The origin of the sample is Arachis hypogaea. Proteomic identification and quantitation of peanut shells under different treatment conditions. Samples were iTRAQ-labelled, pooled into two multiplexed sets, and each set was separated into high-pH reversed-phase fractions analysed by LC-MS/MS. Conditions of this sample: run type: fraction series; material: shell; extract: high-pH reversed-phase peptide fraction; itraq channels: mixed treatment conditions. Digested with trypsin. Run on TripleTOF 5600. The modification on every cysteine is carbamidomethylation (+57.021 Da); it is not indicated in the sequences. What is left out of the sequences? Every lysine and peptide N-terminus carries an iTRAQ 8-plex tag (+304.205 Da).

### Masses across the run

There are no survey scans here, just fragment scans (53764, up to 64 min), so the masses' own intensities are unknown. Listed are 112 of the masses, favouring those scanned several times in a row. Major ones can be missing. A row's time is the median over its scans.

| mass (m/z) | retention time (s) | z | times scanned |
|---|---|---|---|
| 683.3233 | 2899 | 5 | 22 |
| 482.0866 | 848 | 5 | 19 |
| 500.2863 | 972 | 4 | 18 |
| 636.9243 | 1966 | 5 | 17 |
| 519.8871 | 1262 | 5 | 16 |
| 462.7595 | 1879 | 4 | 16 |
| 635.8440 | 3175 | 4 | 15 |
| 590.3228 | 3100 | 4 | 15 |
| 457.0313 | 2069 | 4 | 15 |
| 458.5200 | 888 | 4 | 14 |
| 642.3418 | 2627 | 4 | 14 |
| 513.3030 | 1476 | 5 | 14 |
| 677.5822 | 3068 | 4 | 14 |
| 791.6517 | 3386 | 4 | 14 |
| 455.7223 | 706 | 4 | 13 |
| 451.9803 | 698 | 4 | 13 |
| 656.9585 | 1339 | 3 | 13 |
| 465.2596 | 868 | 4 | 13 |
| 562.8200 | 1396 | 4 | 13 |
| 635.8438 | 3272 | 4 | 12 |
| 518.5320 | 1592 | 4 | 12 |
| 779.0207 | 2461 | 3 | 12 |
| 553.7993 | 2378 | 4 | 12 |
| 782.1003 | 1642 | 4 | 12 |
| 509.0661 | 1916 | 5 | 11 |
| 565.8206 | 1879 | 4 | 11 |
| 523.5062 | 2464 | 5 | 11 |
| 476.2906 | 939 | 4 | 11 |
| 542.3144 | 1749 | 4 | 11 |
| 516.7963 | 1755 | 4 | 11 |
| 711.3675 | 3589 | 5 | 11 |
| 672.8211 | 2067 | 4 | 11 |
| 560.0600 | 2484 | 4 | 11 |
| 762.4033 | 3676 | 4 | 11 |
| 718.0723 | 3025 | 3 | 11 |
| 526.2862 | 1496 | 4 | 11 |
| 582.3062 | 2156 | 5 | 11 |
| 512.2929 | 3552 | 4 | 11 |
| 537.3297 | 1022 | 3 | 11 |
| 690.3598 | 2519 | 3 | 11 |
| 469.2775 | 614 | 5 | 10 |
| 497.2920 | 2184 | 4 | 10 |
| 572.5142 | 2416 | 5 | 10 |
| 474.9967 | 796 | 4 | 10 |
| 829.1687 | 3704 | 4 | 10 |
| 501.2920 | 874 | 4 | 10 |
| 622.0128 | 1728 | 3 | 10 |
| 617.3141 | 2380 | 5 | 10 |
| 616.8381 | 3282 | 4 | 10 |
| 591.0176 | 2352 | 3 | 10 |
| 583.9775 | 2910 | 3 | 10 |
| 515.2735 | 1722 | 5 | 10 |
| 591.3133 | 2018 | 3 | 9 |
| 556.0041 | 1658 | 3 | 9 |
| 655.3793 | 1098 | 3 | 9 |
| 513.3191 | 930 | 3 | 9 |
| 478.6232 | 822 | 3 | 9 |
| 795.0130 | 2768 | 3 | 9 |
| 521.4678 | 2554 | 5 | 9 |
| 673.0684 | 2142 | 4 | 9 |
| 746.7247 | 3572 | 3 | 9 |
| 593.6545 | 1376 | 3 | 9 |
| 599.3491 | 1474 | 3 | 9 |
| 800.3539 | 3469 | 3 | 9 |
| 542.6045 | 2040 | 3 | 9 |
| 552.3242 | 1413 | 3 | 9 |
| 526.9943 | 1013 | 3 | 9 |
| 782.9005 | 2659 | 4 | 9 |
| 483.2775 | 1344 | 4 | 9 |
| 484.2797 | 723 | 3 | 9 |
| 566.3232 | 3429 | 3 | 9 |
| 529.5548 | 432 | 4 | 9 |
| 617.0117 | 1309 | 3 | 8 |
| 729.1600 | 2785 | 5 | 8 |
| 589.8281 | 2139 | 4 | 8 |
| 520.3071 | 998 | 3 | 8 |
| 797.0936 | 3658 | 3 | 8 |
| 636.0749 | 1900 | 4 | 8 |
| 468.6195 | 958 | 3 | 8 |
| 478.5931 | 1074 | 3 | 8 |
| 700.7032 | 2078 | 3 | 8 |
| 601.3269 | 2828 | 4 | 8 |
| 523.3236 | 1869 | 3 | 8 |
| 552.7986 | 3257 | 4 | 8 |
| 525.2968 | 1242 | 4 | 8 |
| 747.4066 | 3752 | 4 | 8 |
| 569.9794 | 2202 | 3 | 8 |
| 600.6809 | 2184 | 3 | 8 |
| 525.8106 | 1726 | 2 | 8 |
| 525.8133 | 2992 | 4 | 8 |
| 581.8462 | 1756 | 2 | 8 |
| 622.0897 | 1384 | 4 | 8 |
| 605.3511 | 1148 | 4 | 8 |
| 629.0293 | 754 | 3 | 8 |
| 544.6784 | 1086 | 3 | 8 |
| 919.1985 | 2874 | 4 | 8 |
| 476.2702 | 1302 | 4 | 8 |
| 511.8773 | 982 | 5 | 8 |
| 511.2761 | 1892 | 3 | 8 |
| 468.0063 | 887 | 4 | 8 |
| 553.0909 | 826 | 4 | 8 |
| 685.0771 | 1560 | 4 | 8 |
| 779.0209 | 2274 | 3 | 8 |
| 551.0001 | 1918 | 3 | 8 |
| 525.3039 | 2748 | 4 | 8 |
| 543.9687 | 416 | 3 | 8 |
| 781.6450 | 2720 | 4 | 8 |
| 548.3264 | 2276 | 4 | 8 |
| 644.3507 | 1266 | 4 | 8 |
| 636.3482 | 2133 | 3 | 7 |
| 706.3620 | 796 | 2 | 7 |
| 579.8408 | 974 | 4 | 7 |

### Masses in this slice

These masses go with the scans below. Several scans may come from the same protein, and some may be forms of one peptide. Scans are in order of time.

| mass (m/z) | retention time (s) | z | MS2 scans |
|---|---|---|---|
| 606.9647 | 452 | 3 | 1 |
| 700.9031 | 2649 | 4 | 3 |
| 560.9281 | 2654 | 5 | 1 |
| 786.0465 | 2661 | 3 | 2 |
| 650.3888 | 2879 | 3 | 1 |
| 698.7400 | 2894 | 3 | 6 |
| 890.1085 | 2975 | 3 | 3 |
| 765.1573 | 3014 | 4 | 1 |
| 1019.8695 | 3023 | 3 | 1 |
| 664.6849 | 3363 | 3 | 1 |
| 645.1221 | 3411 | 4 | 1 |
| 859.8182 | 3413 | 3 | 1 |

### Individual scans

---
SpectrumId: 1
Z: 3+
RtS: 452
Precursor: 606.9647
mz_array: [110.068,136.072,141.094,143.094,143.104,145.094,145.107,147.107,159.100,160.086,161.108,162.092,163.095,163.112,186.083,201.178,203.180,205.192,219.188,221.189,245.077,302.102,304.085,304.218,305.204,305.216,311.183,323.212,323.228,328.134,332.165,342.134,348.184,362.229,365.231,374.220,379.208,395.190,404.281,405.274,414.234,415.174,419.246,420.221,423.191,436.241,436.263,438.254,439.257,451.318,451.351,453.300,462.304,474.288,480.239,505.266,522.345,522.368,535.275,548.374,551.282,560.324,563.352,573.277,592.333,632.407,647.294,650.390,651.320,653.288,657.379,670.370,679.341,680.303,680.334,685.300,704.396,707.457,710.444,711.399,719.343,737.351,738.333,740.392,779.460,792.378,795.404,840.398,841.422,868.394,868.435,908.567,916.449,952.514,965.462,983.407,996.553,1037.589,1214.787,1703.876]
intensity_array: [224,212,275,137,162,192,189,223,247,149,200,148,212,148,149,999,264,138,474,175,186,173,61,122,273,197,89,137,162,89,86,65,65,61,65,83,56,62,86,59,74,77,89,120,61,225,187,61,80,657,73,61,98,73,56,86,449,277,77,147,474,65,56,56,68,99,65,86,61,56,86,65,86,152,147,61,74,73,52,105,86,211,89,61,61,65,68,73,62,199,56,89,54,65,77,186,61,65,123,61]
Ion assignments: 305.216 -> intact tag, 436.263 -> b1, 451.318 -> y1, 522.368 -> y2, 551.282 -> b2, 632.407 -> y3-18, 680.334 -> b3, 719.343 -> b4-18, 737.351 -> b4, 840.398 -> a5, 868.394 -> b5, 983.407 -> b6
Match: MN(+0.98)EGMDEGQAK [75%]; alternatively other [25%]
From: ABC transporter domain-containing protein (Ahy_A09g046760, A0A445BQQ8), if the peptide is right

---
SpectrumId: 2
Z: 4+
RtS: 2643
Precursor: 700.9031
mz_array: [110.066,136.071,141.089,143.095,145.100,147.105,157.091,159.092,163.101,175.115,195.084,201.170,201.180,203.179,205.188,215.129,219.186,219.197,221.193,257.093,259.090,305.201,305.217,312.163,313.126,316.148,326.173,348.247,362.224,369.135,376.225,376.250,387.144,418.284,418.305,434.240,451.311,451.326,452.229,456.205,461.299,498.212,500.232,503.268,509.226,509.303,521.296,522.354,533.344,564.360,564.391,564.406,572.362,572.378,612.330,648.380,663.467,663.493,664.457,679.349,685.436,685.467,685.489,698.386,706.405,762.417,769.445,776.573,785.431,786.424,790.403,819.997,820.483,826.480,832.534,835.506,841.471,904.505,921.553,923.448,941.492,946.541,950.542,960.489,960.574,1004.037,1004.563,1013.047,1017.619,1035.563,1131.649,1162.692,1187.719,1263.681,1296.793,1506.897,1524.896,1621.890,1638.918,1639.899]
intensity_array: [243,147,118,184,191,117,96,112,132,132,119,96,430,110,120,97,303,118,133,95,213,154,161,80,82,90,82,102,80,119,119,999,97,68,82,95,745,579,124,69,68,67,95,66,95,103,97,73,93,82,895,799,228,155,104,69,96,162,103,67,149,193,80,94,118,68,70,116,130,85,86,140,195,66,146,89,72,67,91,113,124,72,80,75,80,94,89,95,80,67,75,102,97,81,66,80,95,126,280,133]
Ion assignments: 305.217 -> intact tag, 376.250 -> b1, 451.311 -> y1, 452.229 -> int. HSLN, 564.406 -> y2, 572.378 -> b3, 663.467 -> y3, 685.467 -> b4, 706.405 -> b11(2+), 776.573 -> y4, 832.534 -> b5, 960.574 -> b6, 1004.037 -> b17-18(2+), 1013.047 -> b17(2+), 1017.619 -> b7, 1162.692 -> y8, 1187.719 -> b9, 1506.897 -> b12-18, 1524.896 -> b12, 1621.890 -> b13-17, 1638.918 -> b13
Match: APVLFQGIGHSLNPSN(+0.98)SLVLK [60%]; alternatively APVLFQGIGHSLN(+0.98)PSNSLVLK [25%]; alternatively APVLFQGIGHSLNPSNSLVLK at M+1 [10%]
From: Dolichyl-diphosphooligosaccharide--protein glycosyltransferase 48 kDa subunit (Ahy_B03g068147, A0A445A8R7)

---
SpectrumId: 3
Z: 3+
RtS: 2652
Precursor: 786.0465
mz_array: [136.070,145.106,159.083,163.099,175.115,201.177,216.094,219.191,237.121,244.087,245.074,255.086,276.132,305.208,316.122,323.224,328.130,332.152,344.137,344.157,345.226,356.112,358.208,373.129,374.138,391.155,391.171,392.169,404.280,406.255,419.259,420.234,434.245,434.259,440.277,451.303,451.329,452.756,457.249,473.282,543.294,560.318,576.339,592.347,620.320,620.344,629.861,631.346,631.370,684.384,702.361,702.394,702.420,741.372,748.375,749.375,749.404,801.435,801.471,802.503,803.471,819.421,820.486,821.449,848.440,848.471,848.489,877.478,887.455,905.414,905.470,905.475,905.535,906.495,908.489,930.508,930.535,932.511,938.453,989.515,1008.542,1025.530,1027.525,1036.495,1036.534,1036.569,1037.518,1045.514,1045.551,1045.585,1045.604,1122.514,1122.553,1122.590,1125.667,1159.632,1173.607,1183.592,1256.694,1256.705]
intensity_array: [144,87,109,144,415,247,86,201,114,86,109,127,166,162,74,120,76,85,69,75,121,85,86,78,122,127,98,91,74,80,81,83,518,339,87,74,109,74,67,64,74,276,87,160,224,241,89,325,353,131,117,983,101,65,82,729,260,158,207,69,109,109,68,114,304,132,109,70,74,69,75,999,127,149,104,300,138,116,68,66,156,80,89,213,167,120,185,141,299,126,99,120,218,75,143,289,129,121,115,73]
Ion assignments: 344.157 -> int. ASQG, 345.226 -> y3, 406.255 -> a1, 434.259 -> b1, 457.249 -> y9-17(2+), 473.282 -> y4, 543.294 -> y5-17, 560.318 -> y5, 592.347 -> a2, 620.344 -> b2, 631.346 -> y6, 684.384 -> y7-18, 702.394 -> y7, 749.375 -> b3, 801.471 -> y8, 848.440 -> b4, 877.478 -> a5, 887.455 -> b5-18, 905.470 -> b5, 930.508 -> y9, 1027.525 -> y10-18, 1036.495 -> b6, 1045.514 -> y10, 1173.607 -> y11, 1183.592 -> b7
Match: EWEVGMFQDEVAASQGIR [99%]
From: indole-3-glycerol-phosphate synthase (Ahy_B02g061400, A0A445AKZ4)

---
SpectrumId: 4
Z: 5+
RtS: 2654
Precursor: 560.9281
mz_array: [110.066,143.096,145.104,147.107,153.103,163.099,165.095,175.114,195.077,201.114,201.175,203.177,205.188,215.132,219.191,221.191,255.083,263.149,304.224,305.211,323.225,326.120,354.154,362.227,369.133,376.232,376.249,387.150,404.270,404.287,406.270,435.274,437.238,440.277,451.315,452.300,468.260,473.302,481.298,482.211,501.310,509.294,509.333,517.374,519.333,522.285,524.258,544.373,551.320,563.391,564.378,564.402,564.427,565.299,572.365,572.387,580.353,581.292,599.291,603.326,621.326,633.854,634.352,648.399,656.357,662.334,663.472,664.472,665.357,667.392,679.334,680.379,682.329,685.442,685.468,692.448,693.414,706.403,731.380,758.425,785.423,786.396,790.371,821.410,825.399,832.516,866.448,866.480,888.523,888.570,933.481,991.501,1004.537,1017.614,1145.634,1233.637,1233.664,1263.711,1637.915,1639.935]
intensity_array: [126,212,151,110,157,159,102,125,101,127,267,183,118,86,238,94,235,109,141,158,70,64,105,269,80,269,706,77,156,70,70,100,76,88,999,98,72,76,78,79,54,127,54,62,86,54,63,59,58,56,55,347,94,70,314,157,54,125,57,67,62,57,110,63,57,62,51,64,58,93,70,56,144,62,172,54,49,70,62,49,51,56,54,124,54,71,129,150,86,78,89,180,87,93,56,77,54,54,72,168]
Ion assignments: 305.211 -> intact tag, 376.249 -> b1, 451.315 -> y1, 473.302 -> b2, 544.373 -> a3, 564.402 -> y2, 572.365 -> b3, 663.472 -> y3, 664.472 -> y3+i, 685.442 -> b4, 706.403 -> b11(2+), 832.516 -> b5, 1017.614 -> b7
Match: APVLFQGIGHSLNPSNSLVLK at M+1 [65%]; alternatively APVLFQGIGHSLN(+0.98)PSNSLVLK [20%]; alternatively APVLFQGIGHSLNPSN(+0.98)SLVLK [15%]
From: Dolichyl-diphosphooligosaccharide--protein glycosyltransferase 48 kDa subunit (Ahy_B03g068147, A0A445A8R7)

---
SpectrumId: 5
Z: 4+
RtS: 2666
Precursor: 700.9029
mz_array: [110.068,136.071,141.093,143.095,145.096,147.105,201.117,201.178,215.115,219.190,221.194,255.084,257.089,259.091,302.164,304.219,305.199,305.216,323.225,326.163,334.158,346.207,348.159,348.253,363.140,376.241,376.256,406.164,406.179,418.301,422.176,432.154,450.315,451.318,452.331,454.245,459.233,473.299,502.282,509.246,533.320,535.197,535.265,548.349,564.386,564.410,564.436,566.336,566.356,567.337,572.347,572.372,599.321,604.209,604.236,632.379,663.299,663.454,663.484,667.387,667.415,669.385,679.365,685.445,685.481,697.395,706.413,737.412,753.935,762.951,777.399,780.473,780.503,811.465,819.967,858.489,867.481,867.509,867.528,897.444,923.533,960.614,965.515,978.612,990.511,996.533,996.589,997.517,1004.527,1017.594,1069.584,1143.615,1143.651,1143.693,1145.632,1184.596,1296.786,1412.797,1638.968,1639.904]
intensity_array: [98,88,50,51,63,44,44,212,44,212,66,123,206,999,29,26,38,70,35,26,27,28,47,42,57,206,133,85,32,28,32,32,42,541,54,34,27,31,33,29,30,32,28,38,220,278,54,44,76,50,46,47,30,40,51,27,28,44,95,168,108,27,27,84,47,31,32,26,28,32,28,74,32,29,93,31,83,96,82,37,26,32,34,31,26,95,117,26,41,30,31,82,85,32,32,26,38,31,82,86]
Ion assignments: 110.068 -> immonium H, 348.253 -> a1, 376.256 -> b1, 451.318 -> y1, 473.299 -> b2, 533.320 -> y7(2+), 564.410 -> y2, 572.372 -> b3, 663.484 -> y3, 685.445 -> b4, 697.395 -> b11-18(2+), 706.413 -> b11(2+), 753.935 -> b12-18(2+), 762.951 -> b12(2+), 811.465 -> b13-17(2+), 819.967 -> b13(2+), 960.614 -> y6-18, 978.612 -> y6, 1004.527 -> b17-17(2+), 1017.594 -> b7, 1069.584 -> b18(2+)
Match: APVLFQGIGHSLNPSN(+0.98)SLVLK [75%]; alternatively APVLFQGIGHSLNPSNSLVLK at M+1 [10%]; alternatively APVLFQGIGHSLN(+0.98)PSNSLVLK [5%]
From: Dolichyl-diphosphooligosaccharide--protein glycosyltransferase 48 kDa subunit (Ahy_B03g068147, A0A445A8R7)

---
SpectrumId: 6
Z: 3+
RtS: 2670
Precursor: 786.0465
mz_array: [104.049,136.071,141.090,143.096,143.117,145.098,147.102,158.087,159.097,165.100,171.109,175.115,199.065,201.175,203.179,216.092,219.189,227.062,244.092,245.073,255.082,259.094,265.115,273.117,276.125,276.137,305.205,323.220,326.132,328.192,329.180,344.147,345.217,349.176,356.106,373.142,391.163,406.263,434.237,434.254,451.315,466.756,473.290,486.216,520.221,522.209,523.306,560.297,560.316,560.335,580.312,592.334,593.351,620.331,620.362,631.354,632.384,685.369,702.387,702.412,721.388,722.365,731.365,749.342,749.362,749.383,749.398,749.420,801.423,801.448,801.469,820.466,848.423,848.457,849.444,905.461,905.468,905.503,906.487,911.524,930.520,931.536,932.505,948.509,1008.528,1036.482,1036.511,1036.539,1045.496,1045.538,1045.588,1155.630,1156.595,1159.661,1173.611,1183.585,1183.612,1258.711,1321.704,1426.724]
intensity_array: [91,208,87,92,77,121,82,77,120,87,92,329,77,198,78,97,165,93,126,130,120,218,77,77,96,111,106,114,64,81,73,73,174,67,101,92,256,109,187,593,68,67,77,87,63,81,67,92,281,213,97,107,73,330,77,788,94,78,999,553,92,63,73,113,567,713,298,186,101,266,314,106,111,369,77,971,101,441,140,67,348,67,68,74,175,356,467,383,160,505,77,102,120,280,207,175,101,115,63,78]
Same precursor as scan 3 and at about the same time. Recurring here: that scan's b4, b5, b6, b7, y4, y5, y6 and y7.
Ion assignments: 328.192 -> y3-17, 344.147 -> int. DEV, 391.163 -> int. FQD, 406.263 -> a1, 434.254 -> b1, 473.290 -> y4, 560.316 -> y5, 592.334 -> a2, 620.331 -> b2, 631.354 -> y6, 685.369 -> y7-17, 702.387 -> y7, 721.388 -> a3, 731.365 -> b3-18, 749.383 -> b3, 801.448 -> y8, 848.457 -> b4, 905.468 -> b5, 1036.511 -> b6, 1045.538 -> y10, 1183.585 -> b7
Match: EWEVGMFQDEVAASQGIR [99%]
From: indole-3-glycerol-phosphate synthase (Ahy_B02g061400, A0A445AKZ4)

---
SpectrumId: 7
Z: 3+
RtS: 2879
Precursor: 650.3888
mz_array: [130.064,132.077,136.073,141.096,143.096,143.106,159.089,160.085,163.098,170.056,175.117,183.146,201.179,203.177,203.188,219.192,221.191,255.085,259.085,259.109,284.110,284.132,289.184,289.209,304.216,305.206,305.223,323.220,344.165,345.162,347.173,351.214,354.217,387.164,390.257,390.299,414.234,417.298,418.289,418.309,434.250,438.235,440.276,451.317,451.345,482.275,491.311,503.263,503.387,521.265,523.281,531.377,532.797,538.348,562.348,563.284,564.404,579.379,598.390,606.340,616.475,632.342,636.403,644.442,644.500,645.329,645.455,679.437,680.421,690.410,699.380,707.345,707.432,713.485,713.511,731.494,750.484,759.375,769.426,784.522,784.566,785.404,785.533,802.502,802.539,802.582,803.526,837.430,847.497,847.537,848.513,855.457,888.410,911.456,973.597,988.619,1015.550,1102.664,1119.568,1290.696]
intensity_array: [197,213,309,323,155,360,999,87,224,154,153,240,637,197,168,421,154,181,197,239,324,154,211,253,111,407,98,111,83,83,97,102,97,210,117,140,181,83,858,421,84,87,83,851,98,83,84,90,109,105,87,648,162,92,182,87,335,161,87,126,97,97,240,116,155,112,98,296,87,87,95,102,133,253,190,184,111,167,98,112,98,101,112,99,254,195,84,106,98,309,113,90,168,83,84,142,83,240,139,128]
Ion assignments: 159.089 -> immonium W, 390.299 -> a1, 418.289 -> b1, 451.317 -> y1, 503.387 -> a2, 531.377 -> b2, 564.404 -> y2, 616.475 -> a3, 679.437 -> y3, 713.485 -> b4-18, 731.494 -> b4, 784.522 -> b5-18, 802.539 -> b5, 988.619 -> b6, 1102.664 -> b7
Match: IILSAWNPADLK [99%]
From: Bifunctional dihydrofolate reductase-thymidylate synthase (Ahy_B10g106092, A0A444XA45)

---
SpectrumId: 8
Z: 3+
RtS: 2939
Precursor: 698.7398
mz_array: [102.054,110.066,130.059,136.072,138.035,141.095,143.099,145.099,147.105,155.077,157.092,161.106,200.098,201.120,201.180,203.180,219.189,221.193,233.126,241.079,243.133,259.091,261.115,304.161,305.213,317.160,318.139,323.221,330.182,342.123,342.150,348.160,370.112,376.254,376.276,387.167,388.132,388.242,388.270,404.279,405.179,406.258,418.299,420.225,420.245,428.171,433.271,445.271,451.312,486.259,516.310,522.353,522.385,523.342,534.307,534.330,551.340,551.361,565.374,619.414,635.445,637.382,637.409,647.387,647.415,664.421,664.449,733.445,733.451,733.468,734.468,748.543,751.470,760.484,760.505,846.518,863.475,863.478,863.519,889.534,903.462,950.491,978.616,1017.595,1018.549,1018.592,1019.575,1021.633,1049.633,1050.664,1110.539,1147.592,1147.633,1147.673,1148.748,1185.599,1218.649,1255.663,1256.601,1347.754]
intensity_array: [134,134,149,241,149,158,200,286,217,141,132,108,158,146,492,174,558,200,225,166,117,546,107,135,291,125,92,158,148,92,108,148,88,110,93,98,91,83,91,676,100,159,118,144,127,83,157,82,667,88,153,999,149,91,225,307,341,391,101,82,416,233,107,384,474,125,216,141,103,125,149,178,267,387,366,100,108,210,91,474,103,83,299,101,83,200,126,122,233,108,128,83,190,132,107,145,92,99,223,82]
Ion assignments: 305.213 -> intact tag, 406.258 -> b1, 451.312 -> y1, 516.310 -> b2-18, 522.353 -> y2, 534.330 -> b2, 619.414 -> a3, 635.445 -> y3, 647.415 -> b3, 760.484 -> b4, 889.534 -> b5, 1018.592 -> b6, 1147.633 -> b7, 1218.649 -> b8
Match: TQLLEEEAQLLAK [99%]
From: ABC transporter domain-containing protein (Ahy_A09g046760, A0A445BQQ8)

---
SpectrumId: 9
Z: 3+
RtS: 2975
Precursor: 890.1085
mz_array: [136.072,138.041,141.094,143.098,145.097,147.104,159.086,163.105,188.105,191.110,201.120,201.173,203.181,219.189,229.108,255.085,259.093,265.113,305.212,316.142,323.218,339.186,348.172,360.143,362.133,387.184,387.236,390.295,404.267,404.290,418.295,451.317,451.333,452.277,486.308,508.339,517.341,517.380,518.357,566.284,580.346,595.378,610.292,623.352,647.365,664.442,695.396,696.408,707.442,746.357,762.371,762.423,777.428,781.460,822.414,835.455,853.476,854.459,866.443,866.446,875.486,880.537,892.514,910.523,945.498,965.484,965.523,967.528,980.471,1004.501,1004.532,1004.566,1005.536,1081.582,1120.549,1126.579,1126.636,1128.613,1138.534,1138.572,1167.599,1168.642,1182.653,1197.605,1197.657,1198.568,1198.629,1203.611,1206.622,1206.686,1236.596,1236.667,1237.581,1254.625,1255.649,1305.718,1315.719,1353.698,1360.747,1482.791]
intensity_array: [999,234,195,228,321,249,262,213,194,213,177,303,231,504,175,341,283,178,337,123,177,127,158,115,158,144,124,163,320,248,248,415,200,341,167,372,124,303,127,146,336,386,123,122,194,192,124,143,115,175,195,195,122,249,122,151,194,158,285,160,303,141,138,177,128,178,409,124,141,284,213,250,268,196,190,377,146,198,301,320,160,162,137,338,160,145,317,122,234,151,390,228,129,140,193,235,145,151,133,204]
Ion assignments: 418.295 -> b1, 451.317 -> y1, 508.339 -> y2, 595.378 -> y3, 647.365 -> b3, 781.460 -> y4, 875.486 -> b5, 945.498 -> y13-17(2+), 1004.532 -> b6, 1005.536 -> b6+i, 1167.599 -> b7, 1168.642 -> y7-18, 1254.625 -> b8, 1353.698 -> b9
Match: INDDLEYSVEIYEWSGK [99%]
From: Dolichyl-diphosphooligosaccharide--protein glycosyltransferase 48 kDa subunit (Ahy_B03g068147, A0A445A8R7)

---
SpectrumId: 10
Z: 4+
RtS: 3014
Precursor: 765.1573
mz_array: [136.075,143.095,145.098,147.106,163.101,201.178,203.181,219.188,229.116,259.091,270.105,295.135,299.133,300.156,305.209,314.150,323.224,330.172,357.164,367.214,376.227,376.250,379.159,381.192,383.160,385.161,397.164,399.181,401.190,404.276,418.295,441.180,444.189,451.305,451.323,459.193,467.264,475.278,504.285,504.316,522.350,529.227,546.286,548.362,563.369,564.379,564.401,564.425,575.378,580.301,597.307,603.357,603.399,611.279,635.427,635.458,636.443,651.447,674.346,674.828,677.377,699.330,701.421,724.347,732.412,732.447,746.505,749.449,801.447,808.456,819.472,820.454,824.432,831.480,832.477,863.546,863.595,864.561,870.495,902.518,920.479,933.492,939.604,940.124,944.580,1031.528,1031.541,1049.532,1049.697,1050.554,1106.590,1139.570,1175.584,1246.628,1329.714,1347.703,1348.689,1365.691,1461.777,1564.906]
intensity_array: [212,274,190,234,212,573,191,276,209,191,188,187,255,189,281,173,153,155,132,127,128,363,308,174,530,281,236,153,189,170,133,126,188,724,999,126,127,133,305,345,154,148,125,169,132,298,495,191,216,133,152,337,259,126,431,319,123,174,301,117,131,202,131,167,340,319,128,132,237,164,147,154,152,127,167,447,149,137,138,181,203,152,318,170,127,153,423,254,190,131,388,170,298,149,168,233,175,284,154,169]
Ion assignments: 300.156 -> int. VEA, 376.250 -> b1, 451.323 -> y1, 504.316 -> b2, 564.401 -> y2, 575.378 -> a3, 732.412 -> b4, 801.447 -> b5-18, 863.546 -> y5, 1031.528 -> b7-18, 1049.532 -> b7, 1175.584 -> b9-18, 1246.628 -> b10-18, 1365.691 -> b11
Match: AQVESTEGSATIAATSAESVVEALK [90%]
From: indole-3-glycerol-phosphate synthase (Ahy_B02g061400, A0A445AKZ4)

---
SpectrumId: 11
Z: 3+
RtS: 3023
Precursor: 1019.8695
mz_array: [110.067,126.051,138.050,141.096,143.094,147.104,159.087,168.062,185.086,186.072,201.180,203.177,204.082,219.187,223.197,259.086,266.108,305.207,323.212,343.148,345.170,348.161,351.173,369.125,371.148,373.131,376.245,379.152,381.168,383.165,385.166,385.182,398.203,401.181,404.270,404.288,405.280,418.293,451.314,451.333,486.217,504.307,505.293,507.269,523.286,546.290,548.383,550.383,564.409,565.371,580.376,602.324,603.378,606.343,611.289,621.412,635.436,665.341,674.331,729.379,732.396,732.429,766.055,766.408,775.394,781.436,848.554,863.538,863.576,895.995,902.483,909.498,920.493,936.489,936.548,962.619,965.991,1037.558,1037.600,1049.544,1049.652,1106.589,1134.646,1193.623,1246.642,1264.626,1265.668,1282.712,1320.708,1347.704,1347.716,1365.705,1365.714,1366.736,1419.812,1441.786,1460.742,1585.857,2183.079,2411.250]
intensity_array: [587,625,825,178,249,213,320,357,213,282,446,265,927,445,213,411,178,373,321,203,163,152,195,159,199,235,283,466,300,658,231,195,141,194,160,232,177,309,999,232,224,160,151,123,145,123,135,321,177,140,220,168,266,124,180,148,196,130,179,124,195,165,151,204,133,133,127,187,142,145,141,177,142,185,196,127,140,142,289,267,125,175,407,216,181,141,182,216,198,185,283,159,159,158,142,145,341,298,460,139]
Same neutral mass as scan 10, in a different charge state and at about the same time. Recurring here: scan 10's b1, b2, b4, b7, b11, y1, y2 and y5.
Ion assignments: 376.245 -> b1, 451.314 -> y1, 504.307 -> b2, 564.409 -> y2, 603.378 -> b3, 635.436 -> y3, 732.429 -> b4, 781.436 -> y13-18(2+), 863.538 -> y5, 902.483 -> b6-18, 920.493 -> b6, 962.619 -> y6, 1049.544 -> b7, 1049.652 -> y7, 1246.642 -> b10-18, 1264.626 -> b10, 1365.705 -> b11, 1419.812 -> y11-18, 1460.742 -> b12-18
Match: AQVESTEGSATIAATSAESVVEALK [99%]
From: indole-3-glycerol-phosphate synthase (Ahy_B02g061400, A0A445AKZ4)

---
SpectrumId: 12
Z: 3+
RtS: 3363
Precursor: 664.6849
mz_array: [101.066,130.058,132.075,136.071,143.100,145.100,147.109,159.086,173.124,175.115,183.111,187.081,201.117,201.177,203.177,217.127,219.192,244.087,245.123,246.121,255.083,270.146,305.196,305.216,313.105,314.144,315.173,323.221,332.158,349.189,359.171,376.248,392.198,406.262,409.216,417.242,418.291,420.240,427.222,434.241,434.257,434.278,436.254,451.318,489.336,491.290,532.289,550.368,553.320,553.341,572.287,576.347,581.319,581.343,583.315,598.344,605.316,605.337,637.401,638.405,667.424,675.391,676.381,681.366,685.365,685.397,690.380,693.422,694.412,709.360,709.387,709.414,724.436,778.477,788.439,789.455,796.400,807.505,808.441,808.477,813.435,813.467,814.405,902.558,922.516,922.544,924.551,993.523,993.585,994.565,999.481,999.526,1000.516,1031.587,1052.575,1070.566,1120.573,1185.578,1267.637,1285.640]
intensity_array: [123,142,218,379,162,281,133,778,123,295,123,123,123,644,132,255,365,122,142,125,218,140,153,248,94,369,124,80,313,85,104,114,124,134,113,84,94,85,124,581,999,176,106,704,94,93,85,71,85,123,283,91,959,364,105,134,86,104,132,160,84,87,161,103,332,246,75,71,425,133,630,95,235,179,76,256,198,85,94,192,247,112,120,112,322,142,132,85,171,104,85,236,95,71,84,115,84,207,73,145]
Ion assignments: 305.216 -> intact tag, 392.198 -> y3-17, 406.262 -> a1, 409.216 -> y3, 434.257 -> b1, 553.320 -> a2, 572.287 -> y4, 581.319 -> b2, 685.365 -> y5, 694.412 -> b3, 796.400 -> y6-17, 807.505 -> b4, 813.435 -> y6, 922.516 -> b5, 1185.578 -> y9
Match: EFIIDAWQLYYAR [99%]
From: indole-3-glycerol-phosphate synthase (Ahy_B02g061400, A0A445AKZ4)
Probable co-eluting peptide: EFQVNESFPFSISLSWK [z=4] - 451.318 -> y1, 637.401 -> y2, 709.387 -> b3, 724.436 -> y3, 924.551 -> y5, 1285.640 -> b8

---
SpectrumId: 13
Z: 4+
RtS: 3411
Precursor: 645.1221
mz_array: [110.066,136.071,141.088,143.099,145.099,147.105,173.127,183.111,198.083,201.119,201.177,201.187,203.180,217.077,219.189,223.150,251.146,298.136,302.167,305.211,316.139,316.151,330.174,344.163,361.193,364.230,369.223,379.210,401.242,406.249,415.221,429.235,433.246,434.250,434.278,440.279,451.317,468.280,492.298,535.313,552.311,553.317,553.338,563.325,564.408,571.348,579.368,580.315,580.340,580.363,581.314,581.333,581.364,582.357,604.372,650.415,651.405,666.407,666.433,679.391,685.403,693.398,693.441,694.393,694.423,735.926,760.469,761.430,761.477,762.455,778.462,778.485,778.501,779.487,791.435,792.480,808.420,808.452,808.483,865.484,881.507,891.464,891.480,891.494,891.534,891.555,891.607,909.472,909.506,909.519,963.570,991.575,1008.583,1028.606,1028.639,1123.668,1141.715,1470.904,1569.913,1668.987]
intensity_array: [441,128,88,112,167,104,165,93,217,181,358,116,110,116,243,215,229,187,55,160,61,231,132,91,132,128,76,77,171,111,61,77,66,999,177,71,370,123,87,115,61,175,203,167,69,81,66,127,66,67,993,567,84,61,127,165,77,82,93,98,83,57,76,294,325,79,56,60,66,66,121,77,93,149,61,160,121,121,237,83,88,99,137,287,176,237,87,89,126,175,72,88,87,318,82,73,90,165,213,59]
Ion assignments: 305.211 -> intact tag, 364.230 -> int. IIH, 429.235 -> int. VTDI, 434.250 -> b1, 451.317 -> y1, 553.338 -> a2, 571.348 -> y7(2+), 579.368 -> y2, 581.314 -> b2, 650.415 -> y3, 666.407 -> y15(3+), 685.403 -> y9(2+), 694.393 -> b3, 735.926 -> y10(2+), 761.430 -> y4-17, 778.462 -> y4, 791.435 -> b4-17, 808.452 -> b4, 891.494 -> b5-18, 891.555 -> y5, 909.506 -> b5, 1008.583 -> b6, 1028.606 -> y6, 1141.715 -> y7, 1569.913 -> y11, 1668.987 -> y12
Match: EFLNTVVTDIIHLQAQK [99%]
From: ABC transporter domain-containing protein (Ahy_A09g046760, A0A445BQQ8)

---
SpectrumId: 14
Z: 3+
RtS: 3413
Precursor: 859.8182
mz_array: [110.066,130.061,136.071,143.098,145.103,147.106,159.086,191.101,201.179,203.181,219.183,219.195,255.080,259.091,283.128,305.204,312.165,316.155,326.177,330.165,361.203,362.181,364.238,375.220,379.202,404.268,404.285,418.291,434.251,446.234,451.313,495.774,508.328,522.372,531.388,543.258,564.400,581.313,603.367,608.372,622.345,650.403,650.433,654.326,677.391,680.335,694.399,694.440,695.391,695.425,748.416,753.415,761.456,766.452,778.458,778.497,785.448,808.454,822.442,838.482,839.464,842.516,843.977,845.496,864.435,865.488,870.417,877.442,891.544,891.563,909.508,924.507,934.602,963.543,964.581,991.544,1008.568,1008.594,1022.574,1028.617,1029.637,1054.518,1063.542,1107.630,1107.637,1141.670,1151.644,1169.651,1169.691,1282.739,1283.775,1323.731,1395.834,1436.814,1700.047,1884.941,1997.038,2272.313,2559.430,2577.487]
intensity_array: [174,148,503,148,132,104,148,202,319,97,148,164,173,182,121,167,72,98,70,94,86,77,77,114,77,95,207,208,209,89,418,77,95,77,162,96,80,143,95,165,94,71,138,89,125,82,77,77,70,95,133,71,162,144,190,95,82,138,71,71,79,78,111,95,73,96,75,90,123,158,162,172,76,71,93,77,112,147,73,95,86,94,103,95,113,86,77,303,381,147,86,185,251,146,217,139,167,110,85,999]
Same neutral mass as scan 13, in a different charge state and at about the same time. Shared peaks include scan 13's b4, b5, b6, y1, y3, y4, y5 and y6.
Ion assignments: 434.251 -> b1, 451.313 -> y1, 581.313 -> b2, 650.403 -> y3, 694.399 -> b3, 761.456 -> y4-17, 778.458 -> y4, 808.454 -> b4, 843.977 -> b12(2+), 891.563 -> y5, 909.508 -> b5, 991.544 -> b6-17, 1008.568 -> b6, 1028.617 -> y6, 1107.637 -> b7, 1323.731 -> b9, 1436.814 -> b10, 2577.487 -> prec
Match: EFLNTVVTDIIHLQAQK [99%]
From: ABC transporter domain-containing protein (Ahy_A09g046760, A0A445BQQ8)

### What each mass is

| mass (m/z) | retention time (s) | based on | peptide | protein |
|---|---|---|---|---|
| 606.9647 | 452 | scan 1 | MN(+0.98)EGMDEGQAK (uncertain) | ABC transporter domain-containing protein (A0A445BQQ8), if the peptide is right |
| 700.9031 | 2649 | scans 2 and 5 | APVLFQGIGHSLNPSN(+0.98)SLVLK (modification uncertain) | Dolichyl-diphosphooligosaccharide--protein glycosyltransferase 48 kDa subunit (A0A445A8R7) |
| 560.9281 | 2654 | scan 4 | APVLFQGIGHSLNPSNSLVLK at M+1 (uncertain) | Dolichyl-diphosphooligosaccharide--protein glycosyltransferase 48 kDa subunit (A0A445A8R7) |
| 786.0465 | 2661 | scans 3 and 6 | EWEVGMFQDEVAASQGIR | indole-3-glycerol-phosphate synthase (A0A445AKZ4) |
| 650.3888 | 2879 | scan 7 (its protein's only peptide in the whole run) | IILSAWNPADLK | Bifunctional dihydrofolate reductase-thymidylate synthase (A0A444XA45) (rests on one peptide) |
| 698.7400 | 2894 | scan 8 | TQLLEEEAQLLAK | ABC transporter domain-containing protein (A0A445BQQ8) |
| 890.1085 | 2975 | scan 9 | INDDLEYSVEIYEWSGK | Dolichyl-diphosphooligosaccharide--protein glycosyltransferase 48 kDa subunit (A0A445A8R7) |
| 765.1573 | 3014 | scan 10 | AQVESTEGSATIAATSAESVVEALK | indole-3-glycerol-phosphate synthase (A0A445AKZ4) |
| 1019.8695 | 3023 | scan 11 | AQVESTEGSATIAATSAESVVEALK | indole-3-glycerol-phosphate synthase (A0A445AKZ4) |
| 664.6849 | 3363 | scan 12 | EFIIDAWQLYYAR | indole-3-glycerol-phosphate synthase (A0A445AKZ4) |
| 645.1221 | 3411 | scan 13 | EFLNTVVTDIIHLQAQK | ABC transporter domain-containing protein (A0A445BQQ8) |
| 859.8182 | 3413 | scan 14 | EFLNTVVTDIIHLQAQK | ABC transporter domain-containing protein (A0A445BQQ8) |

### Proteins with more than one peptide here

- Scans 2, 4, 5 and 9: 2 peptides of Dolichyl-diphosphooligosaccharide--protein glycosyltransferase 48 kDa subunit (Ahy_B03g068147, A0A445A8R7). These scans cover residues 177-197 and 310-326 of its 434 residues.
- Scans 3, 6, 10, 11 and 12: 3 peptides of indole-3-glycerol-phosphate synthase (Ahy_B02g061400, A0A445AKZ4). These scans cover residues 44-68, 71-88 and 239-251 of its 392 residues.
- Scans 8, 13 and 14: 2 peptides of ABC transporter domain-containing protein (Ahy_A09g046760, A0A445BQQ8). These scans cover residues 260-272 and 393-409 of its 709 residues. Scan 1 may belong here too.